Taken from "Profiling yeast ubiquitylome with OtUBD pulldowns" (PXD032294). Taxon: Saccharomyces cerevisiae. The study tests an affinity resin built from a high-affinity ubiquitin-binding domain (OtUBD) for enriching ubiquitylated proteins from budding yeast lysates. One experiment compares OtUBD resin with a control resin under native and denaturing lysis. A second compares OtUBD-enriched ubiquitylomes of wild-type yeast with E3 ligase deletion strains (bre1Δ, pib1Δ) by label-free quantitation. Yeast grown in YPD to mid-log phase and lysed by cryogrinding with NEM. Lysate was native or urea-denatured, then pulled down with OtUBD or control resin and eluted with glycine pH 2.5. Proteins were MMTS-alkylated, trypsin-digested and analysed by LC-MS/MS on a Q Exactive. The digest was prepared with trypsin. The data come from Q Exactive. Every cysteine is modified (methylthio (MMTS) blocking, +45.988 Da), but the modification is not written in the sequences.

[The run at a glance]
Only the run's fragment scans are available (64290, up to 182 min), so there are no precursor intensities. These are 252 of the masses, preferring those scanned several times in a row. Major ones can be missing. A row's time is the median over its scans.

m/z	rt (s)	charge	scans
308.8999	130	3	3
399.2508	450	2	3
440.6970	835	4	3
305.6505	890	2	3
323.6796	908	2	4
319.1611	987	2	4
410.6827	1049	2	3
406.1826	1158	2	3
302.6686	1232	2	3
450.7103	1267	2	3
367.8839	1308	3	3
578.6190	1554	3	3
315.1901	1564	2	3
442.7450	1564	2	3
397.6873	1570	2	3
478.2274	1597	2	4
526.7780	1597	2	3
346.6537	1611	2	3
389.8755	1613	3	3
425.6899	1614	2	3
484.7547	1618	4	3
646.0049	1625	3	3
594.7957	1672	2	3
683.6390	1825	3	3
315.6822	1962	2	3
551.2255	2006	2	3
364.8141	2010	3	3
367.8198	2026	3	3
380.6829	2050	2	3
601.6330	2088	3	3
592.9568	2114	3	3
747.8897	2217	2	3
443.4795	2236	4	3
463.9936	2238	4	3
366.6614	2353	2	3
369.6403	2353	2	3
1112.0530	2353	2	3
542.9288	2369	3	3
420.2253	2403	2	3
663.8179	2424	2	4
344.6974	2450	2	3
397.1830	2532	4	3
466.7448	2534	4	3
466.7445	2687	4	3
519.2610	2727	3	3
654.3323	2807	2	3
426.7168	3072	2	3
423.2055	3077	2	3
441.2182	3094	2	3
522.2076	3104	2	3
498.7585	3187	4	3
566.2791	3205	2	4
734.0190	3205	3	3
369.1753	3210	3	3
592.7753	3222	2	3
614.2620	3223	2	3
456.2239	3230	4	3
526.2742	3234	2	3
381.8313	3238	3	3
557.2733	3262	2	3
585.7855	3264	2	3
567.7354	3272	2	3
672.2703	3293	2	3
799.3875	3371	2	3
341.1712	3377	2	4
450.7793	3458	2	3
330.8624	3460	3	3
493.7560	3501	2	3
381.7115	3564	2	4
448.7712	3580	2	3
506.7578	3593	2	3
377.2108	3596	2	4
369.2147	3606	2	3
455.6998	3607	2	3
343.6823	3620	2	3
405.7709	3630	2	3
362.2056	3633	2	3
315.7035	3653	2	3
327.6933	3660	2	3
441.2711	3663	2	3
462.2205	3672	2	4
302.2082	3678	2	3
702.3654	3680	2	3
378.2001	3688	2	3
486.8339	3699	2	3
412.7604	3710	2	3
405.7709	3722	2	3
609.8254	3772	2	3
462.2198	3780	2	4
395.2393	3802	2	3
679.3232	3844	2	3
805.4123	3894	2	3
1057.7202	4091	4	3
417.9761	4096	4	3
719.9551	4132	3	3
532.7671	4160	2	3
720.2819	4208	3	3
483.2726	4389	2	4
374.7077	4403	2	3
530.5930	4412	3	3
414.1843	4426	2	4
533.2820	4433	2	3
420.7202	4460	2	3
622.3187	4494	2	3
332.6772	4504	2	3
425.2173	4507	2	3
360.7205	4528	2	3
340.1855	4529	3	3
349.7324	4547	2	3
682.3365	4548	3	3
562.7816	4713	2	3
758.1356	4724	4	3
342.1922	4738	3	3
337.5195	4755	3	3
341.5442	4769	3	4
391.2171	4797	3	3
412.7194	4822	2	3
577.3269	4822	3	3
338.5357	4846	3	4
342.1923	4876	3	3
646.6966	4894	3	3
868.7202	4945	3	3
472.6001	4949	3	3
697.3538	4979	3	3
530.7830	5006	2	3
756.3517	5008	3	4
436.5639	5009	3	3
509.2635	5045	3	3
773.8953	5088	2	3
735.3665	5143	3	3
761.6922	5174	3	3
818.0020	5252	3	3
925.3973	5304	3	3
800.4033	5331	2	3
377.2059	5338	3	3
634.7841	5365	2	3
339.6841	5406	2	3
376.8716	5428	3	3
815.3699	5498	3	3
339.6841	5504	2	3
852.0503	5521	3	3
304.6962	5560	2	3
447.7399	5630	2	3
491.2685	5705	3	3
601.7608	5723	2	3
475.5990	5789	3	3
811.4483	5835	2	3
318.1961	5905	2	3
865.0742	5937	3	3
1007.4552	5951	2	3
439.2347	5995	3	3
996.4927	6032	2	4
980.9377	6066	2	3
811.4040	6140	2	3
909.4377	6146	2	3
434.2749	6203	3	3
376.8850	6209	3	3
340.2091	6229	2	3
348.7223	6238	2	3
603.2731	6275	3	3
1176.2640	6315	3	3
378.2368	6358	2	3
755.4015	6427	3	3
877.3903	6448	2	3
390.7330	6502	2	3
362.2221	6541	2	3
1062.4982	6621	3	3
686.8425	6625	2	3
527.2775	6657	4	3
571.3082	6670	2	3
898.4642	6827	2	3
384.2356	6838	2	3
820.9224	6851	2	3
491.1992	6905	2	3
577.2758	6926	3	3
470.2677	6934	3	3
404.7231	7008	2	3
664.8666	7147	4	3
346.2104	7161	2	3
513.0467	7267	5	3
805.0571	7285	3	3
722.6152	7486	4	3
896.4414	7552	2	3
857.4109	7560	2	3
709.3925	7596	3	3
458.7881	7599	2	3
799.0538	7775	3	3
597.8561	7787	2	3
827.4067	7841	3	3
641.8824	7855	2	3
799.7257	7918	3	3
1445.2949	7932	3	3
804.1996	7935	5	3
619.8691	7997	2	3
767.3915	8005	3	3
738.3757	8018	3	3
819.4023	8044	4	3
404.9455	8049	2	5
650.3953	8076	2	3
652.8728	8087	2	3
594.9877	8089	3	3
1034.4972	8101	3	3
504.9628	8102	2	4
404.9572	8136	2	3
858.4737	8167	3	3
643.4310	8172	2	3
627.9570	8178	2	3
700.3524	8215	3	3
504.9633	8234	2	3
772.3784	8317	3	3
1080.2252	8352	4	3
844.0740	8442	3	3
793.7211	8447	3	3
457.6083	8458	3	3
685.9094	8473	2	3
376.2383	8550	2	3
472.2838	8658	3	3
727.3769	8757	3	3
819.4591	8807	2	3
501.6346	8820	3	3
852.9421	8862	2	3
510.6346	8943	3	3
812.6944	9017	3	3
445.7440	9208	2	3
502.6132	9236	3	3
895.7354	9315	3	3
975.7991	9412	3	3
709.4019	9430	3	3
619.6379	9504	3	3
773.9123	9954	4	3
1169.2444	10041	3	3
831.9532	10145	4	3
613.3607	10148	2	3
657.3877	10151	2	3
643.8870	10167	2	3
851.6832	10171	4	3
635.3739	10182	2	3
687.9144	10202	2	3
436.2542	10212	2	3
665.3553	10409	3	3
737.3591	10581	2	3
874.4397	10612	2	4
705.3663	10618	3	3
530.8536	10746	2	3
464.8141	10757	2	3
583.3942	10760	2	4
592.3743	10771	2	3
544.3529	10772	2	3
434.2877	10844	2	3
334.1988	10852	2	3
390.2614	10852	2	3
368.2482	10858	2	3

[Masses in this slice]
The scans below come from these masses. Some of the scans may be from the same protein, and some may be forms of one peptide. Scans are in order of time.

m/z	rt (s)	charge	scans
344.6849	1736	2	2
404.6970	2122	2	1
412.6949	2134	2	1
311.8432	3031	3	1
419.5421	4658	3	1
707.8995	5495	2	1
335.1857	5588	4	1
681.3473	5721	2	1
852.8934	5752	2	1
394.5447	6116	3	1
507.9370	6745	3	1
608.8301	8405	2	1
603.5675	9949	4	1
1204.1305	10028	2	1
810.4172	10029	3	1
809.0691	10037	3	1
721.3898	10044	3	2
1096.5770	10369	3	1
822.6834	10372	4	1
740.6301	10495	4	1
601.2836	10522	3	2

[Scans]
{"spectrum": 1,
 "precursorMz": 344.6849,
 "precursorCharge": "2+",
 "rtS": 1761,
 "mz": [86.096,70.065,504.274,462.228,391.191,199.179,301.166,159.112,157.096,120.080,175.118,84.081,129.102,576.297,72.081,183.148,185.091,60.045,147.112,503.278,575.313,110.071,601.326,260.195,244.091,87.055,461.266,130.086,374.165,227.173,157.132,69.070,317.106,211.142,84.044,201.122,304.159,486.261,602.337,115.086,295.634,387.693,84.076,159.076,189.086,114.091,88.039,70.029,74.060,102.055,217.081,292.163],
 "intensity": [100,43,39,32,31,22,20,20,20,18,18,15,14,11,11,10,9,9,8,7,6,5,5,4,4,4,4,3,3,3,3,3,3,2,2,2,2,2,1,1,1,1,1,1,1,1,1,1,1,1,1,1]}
Candidates, best first:
1. [Acetyl]-AANSVGK, probability 90%
Source protein: Vacuolar morphogenesis protein 7 (VAM7, P32912)
Peak annotations: [(60.045, "immonium S"), (72.081, "immonium V"), (84.081, "immonium K-NH3"), (87.055, "immonium N"), (129.102, "y_1-H2O+"), (130.086, "y_1-NH3+"), (147.112, "y_1+"), (157.096, "a_2+"), (185.091, "b_2+"), (486.261, "y_5-H2O+"), (504.274, "y_5+"), (575.313, "y_6+")]

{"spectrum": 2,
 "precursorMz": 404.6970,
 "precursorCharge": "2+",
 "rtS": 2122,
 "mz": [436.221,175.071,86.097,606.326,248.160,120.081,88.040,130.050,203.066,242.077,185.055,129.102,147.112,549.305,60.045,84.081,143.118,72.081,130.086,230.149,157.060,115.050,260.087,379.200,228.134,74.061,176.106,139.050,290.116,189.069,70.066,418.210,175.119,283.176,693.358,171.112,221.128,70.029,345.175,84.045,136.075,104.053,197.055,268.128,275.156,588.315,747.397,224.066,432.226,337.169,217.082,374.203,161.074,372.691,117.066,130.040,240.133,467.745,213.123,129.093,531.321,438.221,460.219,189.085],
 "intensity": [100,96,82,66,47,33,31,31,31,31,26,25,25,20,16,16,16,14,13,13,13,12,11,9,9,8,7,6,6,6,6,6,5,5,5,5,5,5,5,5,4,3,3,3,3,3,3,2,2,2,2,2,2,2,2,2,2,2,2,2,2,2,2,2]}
Candidates, best first:
1. DSGIGMTK, probability 99%
Source protein: ATP-dependent molecular chaperone HSC82 (HSC82, P15108) (or a close relative)
Peak annotations: [(60.045, "immonium S"), (74.061, "immonium T"), (84.081, "immonium K-NH3"), (86.097, "immonium L/I"), (88.040, "a_1+"), (104.053, "immonium M"), (129.102, "y_1-H2O+"), (130.086, "y_1-NH3+"), (143.118, "int(GI-CO)"), (147.112, "y_1+"), (161.074, "int(GM-CO)"), (171.112, "int(GI)"), (175.071, "a_2+"), (185.055, "b_2-H2O+"), (189.069, "int(GM)"), (203.066, "b_2+"), (228.134, "int(GIG)"), (230.149, "y_2-H2O+"), (242.077, "b_3-H2O+"), (248.160, "y_2+"), (260.087, "b_3+"), (275.156, "y_5++"), (290.116, "int(GMT)"), (379.200, "y_3+"), (418.210, "y_4-H2O+"), (436.221, "y_4+"), (549.305, "y_5+"), (588.315, "y_6-H2O+"), (606.326, "y_6+"), (693.358, "y_7+")]

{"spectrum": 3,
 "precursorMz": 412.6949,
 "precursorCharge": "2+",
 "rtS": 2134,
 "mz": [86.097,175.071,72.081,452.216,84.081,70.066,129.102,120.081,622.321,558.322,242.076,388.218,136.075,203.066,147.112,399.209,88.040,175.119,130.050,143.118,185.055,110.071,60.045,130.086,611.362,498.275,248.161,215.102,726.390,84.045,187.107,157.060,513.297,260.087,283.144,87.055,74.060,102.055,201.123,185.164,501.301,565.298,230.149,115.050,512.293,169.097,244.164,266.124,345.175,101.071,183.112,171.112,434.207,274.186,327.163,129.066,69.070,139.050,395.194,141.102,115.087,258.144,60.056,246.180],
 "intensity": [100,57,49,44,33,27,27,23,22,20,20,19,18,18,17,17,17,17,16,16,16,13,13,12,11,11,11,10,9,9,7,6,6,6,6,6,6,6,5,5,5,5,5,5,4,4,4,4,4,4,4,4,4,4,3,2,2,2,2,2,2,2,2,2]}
Against scan 2, this peptide measures about 16.00 Da heavier. Shared peaks include scan 2's b_2+, b_3+, y_1+ and y_2+. Moved by the same mass: scan 2's y_3+ to 395.194, y_4+ to 452.216, y_5+ to 565.298, y_6+ to 622.321.
Candidates, best first:
1. DSGIGM[Oxidation]TK, probability 99%
Source protein: ATP-dependent molecular chaperone HSC82 (HSC82, P15108) (or a close relative)
Peak annotations: [(60.045, "immonium S"), (74.060, "immonium T"), (84.081, "immonium K-NH3"), (86.097, "immonium L/I"), (88.040, "a_1+"), (129.102, "y_1-H2O+"), (130.086, "y_1-NH3+"), (143.118, "int(GI-CO)"), (147.112, "y_1+"), (171.112, "int(GI)"), (175.071, "a_2+"), (185.055, "b_2-H2O+"), (203.066, "b_2+"), (230.149, "y_2-H2O+"), (242.076, "b_3-H2O+"), (248.161, "y_2+"), (258.144, "int(SGI)"), (260.087, "b_3+"), (388.218, "y_4-CH4SO+"), (395.194, "y_3+"), (434.207, "y_4-H2O+"), (452.216, "y_4+"), (501.301, "y_5-CH4SO+"), (558.322, "y_6-CH4SO+"), (565.298, "y_5+"), (622.321, "y_6+")]

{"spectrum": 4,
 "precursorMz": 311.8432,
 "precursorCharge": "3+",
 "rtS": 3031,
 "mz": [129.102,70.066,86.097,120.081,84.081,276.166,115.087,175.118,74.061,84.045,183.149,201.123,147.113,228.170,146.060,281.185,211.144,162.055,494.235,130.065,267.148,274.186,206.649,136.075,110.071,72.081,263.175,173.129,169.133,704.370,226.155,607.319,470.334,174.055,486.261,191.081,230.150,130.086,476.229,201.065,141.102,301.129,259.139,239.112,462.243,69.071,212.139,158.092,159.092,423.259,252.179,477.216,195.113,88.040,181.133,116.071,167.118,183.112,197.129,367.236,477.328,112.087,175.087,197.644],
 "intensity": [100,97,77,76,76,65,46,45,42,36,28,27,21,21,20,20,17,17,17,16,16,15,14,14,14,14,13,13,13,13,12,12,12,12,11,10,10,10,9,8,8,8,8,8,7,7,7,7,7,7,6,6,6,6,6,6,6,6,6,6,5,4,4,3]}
Candidates, best first:
1. TKPLW[Dioxidation]TR, probability 90%
Source protein: ATP-dependent molecular chaperone HSC82 (HSC82, P15108) (or a close relative)
Peak annotations: [(70.066, "immonium P"), (74.061, "a_1+"), (84.081, "immonium K-NH3"), (86.097, "immonium L/I"), (112.087, "immonium R-NH3"), (158.092, "y_1-NH3+"), (159.092, "immonium W"), (175.118, "y_1+"), (212.139, "b_2-H2O+"), (230.150, "b_2+"), (259.139, "y_2-NH3+"), (276.166, "y_2+"), (423.259, "b_4-NH3+"), (476.229, "y_3-H2O+"), (494.235, "y_3+"), (607.319, "y_4+"), (704.370, "y_5+")]

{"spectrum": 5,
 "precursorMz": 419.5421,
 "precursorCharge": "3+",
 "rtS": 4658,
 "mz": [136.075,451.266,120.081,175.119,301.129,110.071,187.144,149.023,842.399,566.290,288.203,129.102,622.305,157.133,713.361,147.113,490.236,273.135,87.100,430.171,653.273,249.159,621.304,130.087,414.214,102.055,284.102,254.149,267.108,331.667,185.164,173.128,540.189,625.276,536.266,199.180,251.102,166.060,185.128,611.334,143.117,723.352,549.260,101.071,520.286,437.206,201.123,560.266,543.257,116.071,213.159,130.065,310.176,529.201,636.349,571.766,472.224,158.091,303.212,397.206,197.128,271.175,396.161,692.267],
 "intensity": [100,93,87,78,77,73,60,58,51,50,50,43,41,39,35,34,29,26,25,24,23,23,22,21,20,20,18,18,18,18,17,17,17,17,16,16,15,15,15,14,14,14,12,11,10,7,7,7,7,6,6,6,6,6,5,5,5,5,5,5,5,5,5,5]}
Candidates, best first: unassigned

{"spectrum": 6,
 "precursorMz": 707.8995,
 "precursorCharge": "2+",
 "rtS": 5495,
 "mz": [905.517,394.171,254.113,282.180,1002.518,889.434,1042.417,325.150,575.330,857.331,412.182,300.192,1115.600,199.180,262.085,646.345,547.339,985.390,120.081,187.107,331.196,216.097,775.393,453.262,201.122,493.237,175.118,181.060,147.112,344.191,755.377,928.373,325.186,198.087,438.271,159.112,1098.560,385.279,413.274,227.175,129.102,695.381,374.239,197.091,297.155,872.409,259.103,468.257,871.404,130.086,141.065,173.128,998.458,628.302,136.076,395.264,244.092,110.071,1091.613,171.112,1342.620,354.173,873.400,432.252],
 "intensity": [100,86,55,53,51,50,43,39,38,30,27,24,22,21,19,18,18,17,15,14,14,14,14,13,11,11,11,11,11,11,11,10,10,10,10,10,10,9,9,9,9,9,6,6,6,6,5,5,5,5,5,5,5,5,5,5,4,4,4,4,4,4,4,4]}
Candidates, best first:
1. VSIIINEGNNTLK, probability 99%
Source protein: Uncharacterized protein IRC8 (IRC8, P47046)
Peak annotations: [(129.102, "y_1-H2O+"), (130.086, "y_1-NH3+"), (147.112, "y_1+"), (159.112, "a_2+"), (187.107, "b_2+"), (282.180, "b_3-H2O+"), (300.192, "b_3+"), (385.279, "a_4+"), (395.264, "b_4-H2O+"), (413.274, "b_4+"), (646.345, "y_6+"), (775.393, "y_7+"), (872.409, "y_8-NH3+"), (889.434, "y_8+"), (1002.518, "y_9+"), (1115.600, "y_10+")]

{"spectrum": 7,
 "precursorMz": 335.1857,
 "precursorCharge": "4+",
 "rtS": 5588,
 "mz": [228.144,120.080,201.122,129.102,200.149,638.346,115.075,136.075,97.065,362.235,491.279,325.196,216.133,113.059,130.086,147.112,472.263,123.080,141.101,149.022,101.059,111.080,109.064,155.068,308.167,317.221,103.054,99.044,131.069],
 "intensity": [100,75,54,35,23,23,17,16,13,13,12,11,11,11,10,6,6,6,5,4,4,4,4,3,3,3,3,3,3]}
Candidates, best first:
1. RAPFDLFESKK, probability 99%
Source protein: ATP-dependent molecular chaperone HSC82 (HSC82, P15108) (or a close relative)
Peak annotations: [(120.080, "immonium F"), (129.102, "y_1-H2O+"), (130.086, "y_1-NH3+"), (147.112, "y_1+"), (200.149, "a_2+"), (216.133, "int(SK)"), (228.144, "b_2+"), (308.167, "b_3-NH3+"), (325.196, "b_3+"), (362.235, "y_3+"), (472.263, "b_4+"), (491.279, "y_4+"), (638.346, "y_5+")]

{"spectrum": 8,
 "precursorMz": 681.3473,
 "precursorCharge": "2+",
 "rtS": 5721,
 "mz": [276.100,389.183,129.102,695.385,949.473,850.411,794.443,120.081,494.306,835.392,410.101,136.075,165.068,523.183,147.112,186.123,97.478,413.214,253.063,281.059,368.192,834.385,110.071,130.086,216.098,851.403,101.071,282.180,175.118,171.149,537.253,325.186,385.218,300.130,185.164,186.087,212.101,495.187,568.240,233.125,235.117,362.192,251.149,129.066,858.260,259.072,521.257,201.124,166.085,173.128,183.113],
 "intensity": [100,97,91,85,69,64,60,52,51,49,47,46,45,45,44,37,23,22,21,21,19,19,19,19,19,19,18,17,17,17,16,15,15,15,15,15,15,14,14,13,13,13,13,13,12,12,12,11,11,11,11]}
Candidates, best first:
1. AGGNIVTDIEASSK, probability 99%
Source protein: Outer kinetochore KNL1 complex subunit KRE28 (KRE28, Q04431)
Peak annotations: [(101.071, "a_2+"), (129.066, "b_2+"), (129.102, "y_1-H2O+"), (130.086, "y_1-NH3+"), (147.112, "y_1+"), (186.087, "b_3+"), (300.130, "b_4+"), (385.218, "a_5+"), (413.214, "b_5+"), (521.257, "y_5+"), (850.411, "y_8+"), (949.473, "y_9+")]

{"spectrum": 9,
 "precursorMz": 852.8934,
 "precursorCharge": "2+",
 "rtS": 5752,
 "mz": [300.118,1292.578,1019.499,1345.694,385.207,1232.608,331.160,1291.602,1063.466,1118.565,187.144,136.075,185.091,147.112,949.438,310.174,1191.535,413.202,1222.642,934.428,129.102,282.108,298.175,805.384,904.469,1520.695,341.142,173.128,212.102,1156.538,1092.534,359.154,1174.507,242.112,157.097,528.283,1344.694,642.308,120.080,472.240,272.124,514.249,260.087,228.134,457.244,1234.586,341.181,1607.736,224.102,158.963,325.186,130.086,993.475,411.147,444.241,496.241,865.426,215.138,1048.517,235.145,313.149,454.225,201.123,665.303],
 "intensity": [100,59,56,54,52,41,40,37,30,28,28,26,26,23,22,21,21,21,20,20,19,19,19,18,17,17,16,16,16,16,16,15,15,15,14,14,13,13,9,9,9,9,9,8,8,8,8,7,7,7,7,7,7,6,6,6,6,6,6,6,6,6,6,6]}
Candidates, best first:
1. PSDITQEEYNAFYK, probability 99%
Source protein: ATP-dependent molecular chaperone HSC82 (HSC82, P15108) (or a close relative)
Peak annotations: [(120.080, "immonium F"), (129.102, "y_1-H2O+"), (130.086, "y_1-NH3+"), (136.075, "immonium Y"), (147.112, "y_1+"), (157.097, "a_2+"), (185.091, "b_2+"), (187.144, "int(IT-CO)"), (215.138, "int(IT)"), (272.124, "a_3+"), (282.108, "b_3-H2O+"), (300.118, "b_3+"), (310.174, "y_2+"), (341.142, "int(TQE-H2O)"), (359.154, "int(TQE)"), (385.207, "a_4+"), (413.202, "b_4+"), (457.244, "y_3+"), (472.240, "int(ITQE)"), (496.241, "b_5-H2O+"), (514.249, "b_5+"), (528.283, "y_4+"), (642.308, "b_6+"), (805.384, "y_6+"), (934.428, "y_7+"), (1063.466, "b_9+"), (1174.507, "y_9-NH3+"), (1191.535, "y_9+"), (1292.578, "y_10+"), (1520.695, "y_12+"), (1607.736, "y_13+")]

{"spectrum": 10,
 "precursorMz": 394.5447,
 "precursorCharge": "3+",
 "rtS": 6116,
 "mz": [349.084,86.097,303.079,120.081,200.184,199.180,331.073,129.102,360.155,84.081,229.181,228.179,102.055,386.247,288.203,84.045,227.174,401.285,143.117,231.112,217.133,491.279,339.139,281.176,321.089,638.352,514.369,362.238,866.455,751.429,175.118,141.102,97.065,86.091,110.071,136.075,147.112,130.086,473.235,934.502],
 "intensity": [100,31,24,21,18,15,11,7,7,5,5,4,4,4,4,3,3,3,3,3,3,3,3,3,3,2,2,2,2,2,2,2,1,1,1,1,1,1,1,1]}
Relative to scan 7, this peptide measures about 156.10 Da lighter. Recurring here: that scan's y_1+, y_3+, y_4+ and y_5+.
Candidates, best first:
1. APFDLFESKK, probability 99%
Source protein: ATP-dependent molecular chaperone HSC82 (HSC82, P15108) (or a close relative)
Peak annotations: [(84.045, "immonium E-H2O"), (84.081, "immonium K-NH3"), (86.097, "immonium L/I"), (102.055, "immonium E"), (120.081, "immonium F"), (129.102, "y_1-H2O+"), (130.086, "y_1-NH3+"), (141.102, "a_2+"), (147.112, "y_1+"), (360.155, "int(PFD)"), (362.238, "y_3+"), (473.235, "int(PFDL)"), (491.279, "y_4+"), (638.352, "y_5+"), (751.429, "y_6+"), (866.455, "y_7+")]

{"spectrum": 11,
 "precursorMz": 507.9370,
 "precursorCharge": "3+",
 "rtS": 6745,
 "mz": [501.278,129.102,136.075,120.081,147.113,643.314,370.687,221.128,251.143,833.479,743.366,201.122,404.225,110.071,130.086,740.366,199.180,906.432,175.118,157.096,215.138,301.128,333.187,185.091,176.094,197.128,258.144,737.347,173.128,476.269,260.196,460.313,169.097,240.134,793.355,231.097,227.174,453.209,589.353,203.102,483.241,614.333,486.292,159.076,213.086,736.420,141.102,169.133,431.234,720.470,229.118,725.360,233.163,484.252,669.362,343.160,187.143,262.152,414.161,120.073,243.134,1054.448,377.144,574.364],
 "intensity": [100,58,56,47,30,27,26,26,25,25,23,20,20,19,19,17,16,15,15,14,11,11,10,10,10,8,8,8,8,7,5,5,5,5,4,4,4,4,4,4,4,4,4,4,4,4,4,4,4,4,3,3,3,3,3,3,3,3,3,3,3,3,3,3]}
Candidates, best first:
1. SPNDFKPFLSIEK, probability 99%
Source protein: Protein STU1 (STU1, P38198)
Peak annotations: [(120.081, "immonium F"), (129.102, "y_1-H2O+"), (130.086, "y_1-NH3+"), (147.113, "y_1+"), (157.096, "a_2+"), (185.091, "b_2+"), (258.144, "y_2-H2O+"), (377.144, "int(NDF)"), (414.161, "b_4+"), (476.269, "y_4+"), (589.353, "y_5+"), (669.362, "y_11++"), (736.420, "y_6+"), (833.479, "y_7+")]

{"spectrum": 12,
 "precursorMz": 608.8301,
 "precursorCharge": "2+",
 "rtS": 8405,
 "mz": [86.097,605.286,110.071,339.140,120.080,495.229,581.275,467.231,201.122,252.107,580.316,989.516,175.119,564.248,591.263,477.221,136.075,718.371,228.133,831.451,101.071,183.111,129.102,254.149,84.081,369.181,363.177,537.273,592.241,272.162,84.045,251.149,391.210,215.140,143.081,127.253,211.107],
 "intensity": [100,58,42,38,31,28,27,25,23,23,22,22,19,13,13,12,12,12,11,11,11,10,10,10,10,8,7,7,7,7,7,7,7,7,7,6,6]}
Candidates, best first:
1. INSALLPACLR, probability 99%
Source protein: Uncharacterized protein IRC8 (IRC8, P47046)
Peak annotations: [(86.097, "immonium L/I"), (175.119, "y_1+"), (211.107, "b_2-NH3+"), (228.133, "b_2+"), (369.181, "b_4-NH3+"), (605.286, "y_5+"), (718.371, "y_6+"), (831.451, "y_7+"), (989.516, "y_9+")]

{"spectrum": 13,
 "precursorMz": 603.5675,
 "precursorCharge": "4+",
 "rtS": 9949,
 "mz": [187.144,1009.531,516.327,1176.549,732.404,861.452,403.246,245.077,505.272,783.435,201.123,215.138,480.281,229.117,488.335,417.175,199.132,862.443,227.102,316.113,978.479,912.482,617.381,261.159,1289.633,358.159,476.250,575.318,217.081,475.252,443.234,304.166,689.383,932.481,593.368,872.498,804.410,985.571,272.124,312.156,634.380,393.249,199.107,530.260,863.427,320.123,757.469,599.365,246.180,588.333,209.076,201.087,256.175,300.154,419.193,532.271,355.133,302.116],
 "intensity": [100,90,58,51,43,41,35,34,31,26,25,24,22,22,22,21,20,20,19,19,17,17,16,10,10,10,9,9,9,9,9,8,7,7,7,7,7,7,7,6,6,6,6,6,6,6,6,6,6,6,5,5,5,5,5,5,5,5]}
Candidates, best first:
1. RVFITDEAEDLIPEW[Trp->Kynurenin]LSFVK, probability 90%
Source protein: ATP-dependent molecular chaperone HSC82 (HSC82, P15108) (or a close relative)
Peak annotations: [(187.144, "int(IT-CO)"), (199.107, "int(PE-CO)"), (201.087, "int(EA)"), (201.123, "int(LS)"), (215.138, "int(IT)"), (217.081, "int(TD)"), (227.102, "int(PE)"), (229.117, "int(DL)"), (245.077, "int(DE)"), (246.180, "y_2+"), (256.175, "b_2+"), (261.159, "int(FI)"), (302.116, "int(EW[Trp->Kynurenin]-H2O)"), (304.166, "int(W[Trp->Kynurenin]L)"), (316.113, "int(DEA)"), (320.123, "int(EW[Trp->Kynurenin])"), (358.159, "int(EDL)"), (393.249, "y_3+"), (403.246, "b_3+"), (417.175, "int(PEW[Trp->Kynurenin])"), (480.281, "y_4+"), (488.335, "a_4+"), (505.272, "y_8++"), (516.327, "b_4+"), (530.260, "int(IPEW[Trp->Kynurenin])"), (593.368, "y_5+"), (599.365, "b_5-H2O+"), (617.381, "b_5+"), (732.404, "b_6+"), (783.435, "y_6+"), (861.452, "b_7+"), (912.482, "y_7+"), (932.481, "b_8+"), (1009.531, "y_8+"), (1176.549, "b_10+"), (1289.633, "b_11+")]

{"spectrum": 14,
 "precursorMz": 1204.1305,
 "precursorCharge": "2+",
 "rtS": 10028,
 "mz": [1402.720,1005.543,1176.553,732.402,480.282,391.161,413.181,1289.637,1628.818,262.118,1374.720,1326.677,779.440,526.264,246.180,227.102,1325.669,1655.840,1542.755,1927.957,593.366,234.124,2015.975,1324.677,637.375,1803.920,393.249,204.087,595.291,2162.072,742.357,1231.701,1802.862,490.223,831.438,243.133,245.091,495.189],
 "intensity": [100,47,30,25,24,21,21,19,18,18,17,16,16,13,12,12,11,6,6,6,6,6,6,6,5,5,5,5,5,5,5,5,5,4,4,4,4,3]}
Against scan 13, the neutral mass is about 3.99 Da lighter. The peaks in common include that scan's b_6+, b_10+, b_11+, y_2+, y_3+, y_4+ and y_5+. Shifted by that mass: that scan's y_6+ to 779.440, y_8+ to 1005.543.
Candidates, best first:
1. RVFITDEAEDLIPEWLSFVK, probability 90%
Source protein: ATP-dependent molecular chaperone HSC82 (HSC82, P15108) (or a close relative)
Peak annotations: [(227.102, "int(PE)"), (246.180, "y_2+"), (393.249, "y_3+"), (413.181, "int(PEW)"), (480.282, "y_4+"), (526.264, "int(IPEW)"), (593.366, "y_5+"), (732.402, "b_6+"), (779.440, "y_6+"), (1005.543, "y_8+"), (1176.553, "b_10+"), (1231.701, "y_10+"), (1289.637, "b_11+"), (1374.720, "a_12+"), (1402.720, "b_12+"), (1628.818, "b_14+"), (1927.957, "b_16+"), (2162.072, "b_18+")]

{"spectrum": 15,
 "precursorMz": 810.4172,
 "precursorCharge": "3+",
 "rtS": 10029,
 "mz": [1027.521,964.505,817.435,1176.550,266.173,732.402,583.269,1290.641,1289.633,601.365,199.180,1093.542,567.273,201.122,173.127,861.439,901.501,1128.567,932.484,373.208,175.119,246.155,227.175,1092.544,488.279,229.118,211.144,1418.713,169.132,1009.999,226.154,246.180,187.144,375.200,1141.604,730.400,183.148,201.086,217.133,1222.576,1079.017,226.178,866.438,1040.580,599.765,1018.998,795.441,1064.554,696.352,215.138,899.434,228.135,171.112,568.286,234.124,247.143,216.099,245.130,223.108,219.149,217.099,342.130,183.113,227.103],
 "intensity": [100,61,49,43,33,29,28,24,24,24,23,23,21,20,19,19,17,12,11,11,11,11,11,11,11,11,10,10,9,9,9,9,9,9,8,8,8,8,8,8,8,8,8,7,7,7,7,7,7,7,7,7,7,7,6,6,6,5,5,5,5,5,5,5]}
Candidates, best first:
1. RVFITDEAEDLIPEWLSFVK + a sodium ion in place of a proton (+21.982 Da) (site open), probability 40%
Source protein: ATP-dependent molecular chaperone HSC82 (HSC82, P15108) (or a close relative), if the peptide is right
Peak annotations: [(246.180, "y_2+"), (732.402, "b_6+"), (861.439, "b_7+"), (932.484, "b_8+"), (1009.999, "b_17-H2O++"), (1018.998, "b_17++"), (1027.521, "y_8+"), (1079.017, "y_18-NH3++"), (1092.544, "b_18++"), (1128.567, "y_19-NH3++"), (1176.550, "b_10+"), (1289.633, "b_11+"), (1290.641, "b_11+ isotope")]

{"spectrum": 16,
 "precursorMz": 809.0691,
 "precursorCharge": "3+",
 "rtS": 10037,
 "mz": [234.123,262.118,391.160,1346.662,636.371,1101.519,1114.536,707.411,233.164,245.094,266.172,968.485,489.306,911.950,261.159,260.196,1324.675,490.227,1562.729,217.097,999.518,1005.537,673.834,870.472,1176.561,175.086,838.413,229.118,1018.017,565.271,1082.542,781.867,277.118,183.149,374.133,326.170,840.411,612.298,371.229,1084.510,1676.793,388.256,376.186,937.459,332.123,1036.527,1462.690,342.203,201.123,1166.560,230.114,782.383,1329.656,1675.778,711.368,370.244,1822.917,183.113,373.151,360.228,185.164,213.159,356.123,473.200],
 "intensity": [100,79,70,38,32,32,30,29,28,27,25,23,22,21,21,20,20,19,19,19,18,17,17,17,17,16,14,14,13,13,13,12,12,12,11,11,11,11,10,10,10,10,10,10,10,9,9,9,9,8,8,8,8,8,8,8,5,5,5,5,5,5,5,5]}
Candidates, best first:
1. NFEVLFLTDPIDEYAFTQLK + a sodium ion in place of a proton (+21.982 Da) (site open), probability 90%
Source protein: ATP-dependent molecular chaperone HSC82 (HSC82, P15108) (or a close relative)
Peak annotations: [(185.164, "int(VL-CO)"), (201.123, "int(EV-CO)"), (213.159, "int(VL)"), (229.118, "int(EV)"), (230.114, "int(TQ)"), (233.164, "int(LF-CO)"), (234.123, "a_2+"), (245.094, "b_2-NH3+"), (260.196, "y_2+"), (261.159, "int(LF)"), (262.118, "b_2+"), (277.118, "int(FE)"), (326.170, "int(PID)"), (342.203, "int(EVL)"), (360.228, "int(VLF)"), (370.244, "y_3-H2O+"), (371.229, "y_3-NH3+"), (373.151, "b_3-H2O+"), (374.133, "b_3-NH3+"), (376.186, "int(FEV)"), (388.256, "y_3+"), (391.160, "b_3+"), (473.200, "b_4-NH3+"), (489.306, "y_4+"), (490.227, "b_4+"), (636.371, "y_5+"), (707.411, "y_6+"), (781.867, "y_13++"), (838.413, "y_14++"), (870.472, "y_7+"), (911.950, "y_15++"), (968.485, "y_16++"), (999.518, "y_8+"), (1018.017, "y_17++"), (1082.542, "y_18++"), (1084.510, "b_9-NH3+"), (1101.519, "b_9+"), (1114.536, "y_9+"), (1324.675, "y_11+"), (1562.729, "y_13+")]

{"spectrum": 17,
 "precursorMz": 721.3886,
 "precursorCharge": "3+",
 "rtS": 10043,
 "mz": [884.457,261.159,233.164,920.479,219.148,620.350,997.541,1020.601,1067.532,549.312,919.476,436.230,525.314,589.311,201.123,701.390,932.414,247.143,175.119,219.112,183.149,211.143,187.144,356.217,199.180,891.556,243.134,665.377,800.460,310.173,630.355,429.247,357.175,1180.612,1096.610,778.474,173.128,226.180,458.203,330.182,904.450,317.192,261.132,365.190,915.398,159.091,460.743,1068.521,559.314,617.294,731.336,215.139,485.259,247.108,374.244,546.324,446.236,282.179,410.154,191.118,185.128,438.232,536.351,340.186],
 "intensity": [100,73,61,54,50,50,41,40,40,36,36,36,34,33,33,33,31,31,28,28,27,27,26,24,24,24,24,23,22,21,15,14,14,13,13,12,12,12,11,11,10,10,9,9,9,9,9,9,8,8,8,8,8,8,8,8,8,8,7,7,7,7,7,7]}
Candidates, best first:
1. IDQLM[Oxidation]NSNPLEIIELIYK, probability 99%
Source protein: Conserved oligomeric Golgi complex subunit 5 (COG5, P53951)
Peak annotations: [(201.123, "a_2+"), (310.173, "y_2+"), (357.175, "b_3+"), (536.351, "y_4+"), (617.294, "b_5+"), (665.377, "y_5+"), (731.336, "b_6+"), (778.474, "y_6+"), (891.556, "y_7+"), (915.398, "b_8-NH3+"), (932.414, "b_8+"), (1020.601, "y_8+")]

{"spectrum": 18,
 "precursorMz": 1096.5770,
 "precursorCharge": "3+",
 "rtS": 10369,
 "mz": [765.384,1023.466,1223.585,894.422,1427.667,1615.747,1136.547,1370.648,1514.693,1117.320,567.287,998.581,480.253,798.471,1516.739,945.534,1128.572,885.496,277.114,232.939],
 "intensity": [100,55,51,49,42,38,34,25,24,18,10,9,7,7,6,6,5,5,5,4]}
Candidates, best first:
1. TVKDLTNLLFETALLTSGFSLEEPTSFASR, probability 90%
Source protein: ATP-dependent molecular chaperone HSC82 (HSC82, P15108)
Peak annotations: [(277.114, "int(FE)"), (480.253, "y_4+"), (567.287, "y_5+"), (765.384, "y_7+"), (885.496, "b_8+"), (894.422, "y_8+"), (998.581, "b_9+"), (1023.466, "y_9+"), (1136.547, "y_10+"), (1223.585, "y_11+"), (1370.648, "y_12+"), (1427.667, "y_13+"), (1514.693, "y_14+"), (1615.747, "y_15+")]

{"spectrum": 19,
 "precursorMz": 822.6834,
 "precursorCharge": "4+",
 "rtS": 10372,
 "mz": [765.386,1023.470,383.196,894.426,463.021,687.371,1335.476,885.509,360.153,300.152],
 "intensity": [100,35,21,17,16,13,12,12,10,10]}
The same neutral mass as scan 18, in a different charge state and at about the same time. Recurring here: that scan's b_8+, y_7+, y_8+ and y_9+.
Candidates, best first:
1. TVKDLTNLLFETALLTSGFSLEEPTSFASR, probability 60%
Source protein: ATP-dependent molecular chaperone HSC82 (HSC82, P15108), if the peptide is right
Peak annotations: [(383.196, "y_7++"), (765.386, "y_7+"), (885.509, "b_8+"), (894.426, "y_8+"), (1023.470, "y_9+")]

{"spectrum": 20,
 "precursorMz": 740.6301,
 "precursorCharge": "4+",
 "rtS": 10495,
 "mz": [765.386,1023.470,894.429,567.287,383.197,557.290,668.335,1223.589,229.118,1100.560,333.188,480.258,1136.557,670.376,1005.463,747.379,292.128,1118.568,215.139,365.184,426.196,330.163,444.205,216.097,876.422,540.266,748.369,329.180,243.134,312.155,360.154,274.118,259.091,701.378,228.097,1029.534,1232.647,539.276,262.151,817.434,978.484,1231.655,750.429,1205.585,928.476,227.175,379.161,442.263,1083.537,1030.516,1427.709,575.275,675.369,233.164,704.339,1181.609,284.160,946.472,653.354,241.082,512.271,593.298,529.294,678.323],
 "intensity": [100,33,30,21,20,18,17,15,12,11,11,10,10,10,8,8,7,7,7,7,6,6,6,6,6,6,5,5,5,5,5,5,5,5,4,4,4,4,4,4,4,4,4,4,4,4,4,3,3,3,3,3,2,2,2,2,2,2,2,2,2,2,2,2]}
Compared with scan 18, this peptide measures about 328.22 Da lighter. The peaks in common include that scan's y_4+, y_5+, y_7+, y_8+, y_9+, y_10+ and y_11+. Moved by the same mass: scan 18's b_8+ to 557.290 (b_5+ here), b_9+ to 670.376 (b_6+ here).
Candidates, best first:
1. DLTNLLFETALLTSGFSLEEPTSFASR, probability 99%
Source protein: ATP-dependent molecular chaperone HSC82 (HSC82, P15108)
Peak annotations: [(215.139, "int(LT)"), (216.097, "int(TN)"), (227.175, "int(LL)"), (229.118, "b_2+"), (241.082, "int(EE-H2O)"), (243.134, "int(LE)"), (259.091, "int(EE)"), (262.151, "y_2+"), (274.118, "int(SGF-H2O)"), (292.128, "int(SGF)"), (312.155, "b_3-H2O+"), (329.180, "int(LTN)"), (330.163, "b_3+"), (333.188, "y_3+"), (379.161, "int(SGFS)"), (383.197, "y_7++"), (426.196, "b_4-H2O+"), (442.263, "int(LTNL)"), (444.205, "b_4+"), (480.258, "y_4+"), (529.294, "a_5+"), (539.276, "b_5-H2O+"), (540.266, "b_5-NH3+"), (557.290, "b_5+"), (567.287, "y_5+"), (653.354, "b_6-NH3+"), (668.335, "y_6+"), (670.376, "b_6+"), (747.379, "y_7-H2O+"), (765.386, "y_7+"), (876.422, "y_8-H2O+"), (894.429, "y_8+"), (928.476, "b_8-H2O+"), (1005.463, "y_9-H2O+"), (1023.470, "y_9+"), (1030.516, "b_9-NH3+"), (1100.560, "b_10-H2O+"), (1118.568, "b_10+"), (1136.557, "y_10+"), (1205.585, "y_11-H2O+"), (1223.589, "y_11+"), (1231.655, "b_11+")]

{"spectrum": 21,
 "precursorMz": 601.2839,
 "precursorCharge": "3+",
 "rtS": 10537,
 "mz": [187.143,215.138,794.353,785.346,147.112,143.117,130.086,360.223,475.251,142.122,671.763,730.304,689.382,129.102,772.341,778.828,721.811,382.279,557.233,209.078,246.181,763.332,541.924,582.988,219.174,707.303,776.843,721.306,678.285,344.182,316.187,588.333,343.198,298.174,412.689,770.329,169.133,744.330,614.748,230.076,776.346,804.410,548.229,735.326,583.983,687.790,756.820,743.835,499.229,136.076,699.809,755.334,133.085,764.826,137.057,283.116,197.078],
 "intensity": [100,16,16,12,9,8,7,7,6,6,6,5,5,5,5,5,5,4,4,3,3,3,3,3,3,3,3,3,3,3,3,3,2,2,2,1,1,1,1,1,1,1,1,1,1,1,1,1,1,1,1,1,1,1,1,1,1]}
Candidates, best first: none found

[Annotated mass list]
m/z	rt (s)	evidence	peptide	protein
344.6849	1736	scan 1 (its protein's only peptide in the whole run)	[Acetyl]-AANSVGK	VAM7 (rests on one peptide)
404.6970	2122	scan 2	DSGIGMTK	HSC82 (or a close relative)
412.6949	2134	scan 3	DSGIGM[Oxidation]TK	HSC82 (or a close relative)
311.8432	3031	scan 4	TKPLW[Dioxidation]TR	HSC82 (or a close relative)
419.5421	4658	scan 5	no label	-
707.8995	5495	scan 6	VSIIINEGNNTLK	IRC8
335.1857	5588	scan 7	RAPFDLFESKK	HSC82 (or a close relative)
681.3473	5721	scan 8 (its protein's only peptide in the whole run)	AGGNIVTDIEASSK	KRE28 (rests on one peptide)
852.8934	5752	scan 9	PSDITQEEYNAFYK	HSC82 (or a close relative)
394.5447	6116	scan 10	APFDLFESKK	HSC82 (or a close relative)
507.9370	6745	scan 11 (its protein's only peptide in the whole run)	SPNDFKPFLSIEK	STU1 (rests on one peptide)
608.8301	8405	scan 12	INSALLPACLR	IRC8
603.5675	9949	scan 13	RVFITDEAEDLIPEW[Trp->Kynurenin]LSFVK	HSC82 (or a close relative)
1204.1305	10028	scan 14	RVFITDEAEDLIPEWLSFVK	HSC82 (or a close relative)
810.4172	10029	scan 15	RVFITDEAEDLIPEWLSFVK with a sodium ion in place of a proton (+21.982 Da); the site is not settled (only a guess)	HSC82 (or a close relative), if the peptide is right
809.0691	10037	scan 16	NFEVLFLTDPIDEYAFTQLK plus a sodium ion in place of a proton (+21.982 Da), site not determined	HSC82 (or a close relative)
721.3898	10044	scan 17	IDQLM[Oxidation]NSNPLEIIELIYK	COG5
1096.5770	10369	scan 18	TVKDLTNLLFETALLTSGFSLEEPTSFASR	HSC82
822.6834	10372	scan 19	TVKDLTNLLFETALLTSGFSLEEPTSFASR (uncertain)	HSC82, if the peptide is right
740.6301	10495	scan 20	DLTNLLFETALLTSGFSLEEPTSFASR	HSC82
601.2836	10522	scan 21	no label	-

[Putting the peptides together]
- Scans 2, 3, 4, 7, 9, 10, 13, 14, 16, 18 and 20: 9 peptides of ATP-dependent molecular chaperone HSC82 (HSC82, P15108). These scans cover residues 79-86, 269-275, 277-290, 322-332, 343-362, 491-510 and 634-663 of its 705 residues. 7 of the peptides could also come from a close relative. Scans 15 and 19 may belong here too.
- Scans 6 and 12: 2 peptides of Uncharacterized protein IRC8 (IRC8, P47046). These scans cover residues 331-343 and 368-378 of its 822 residues.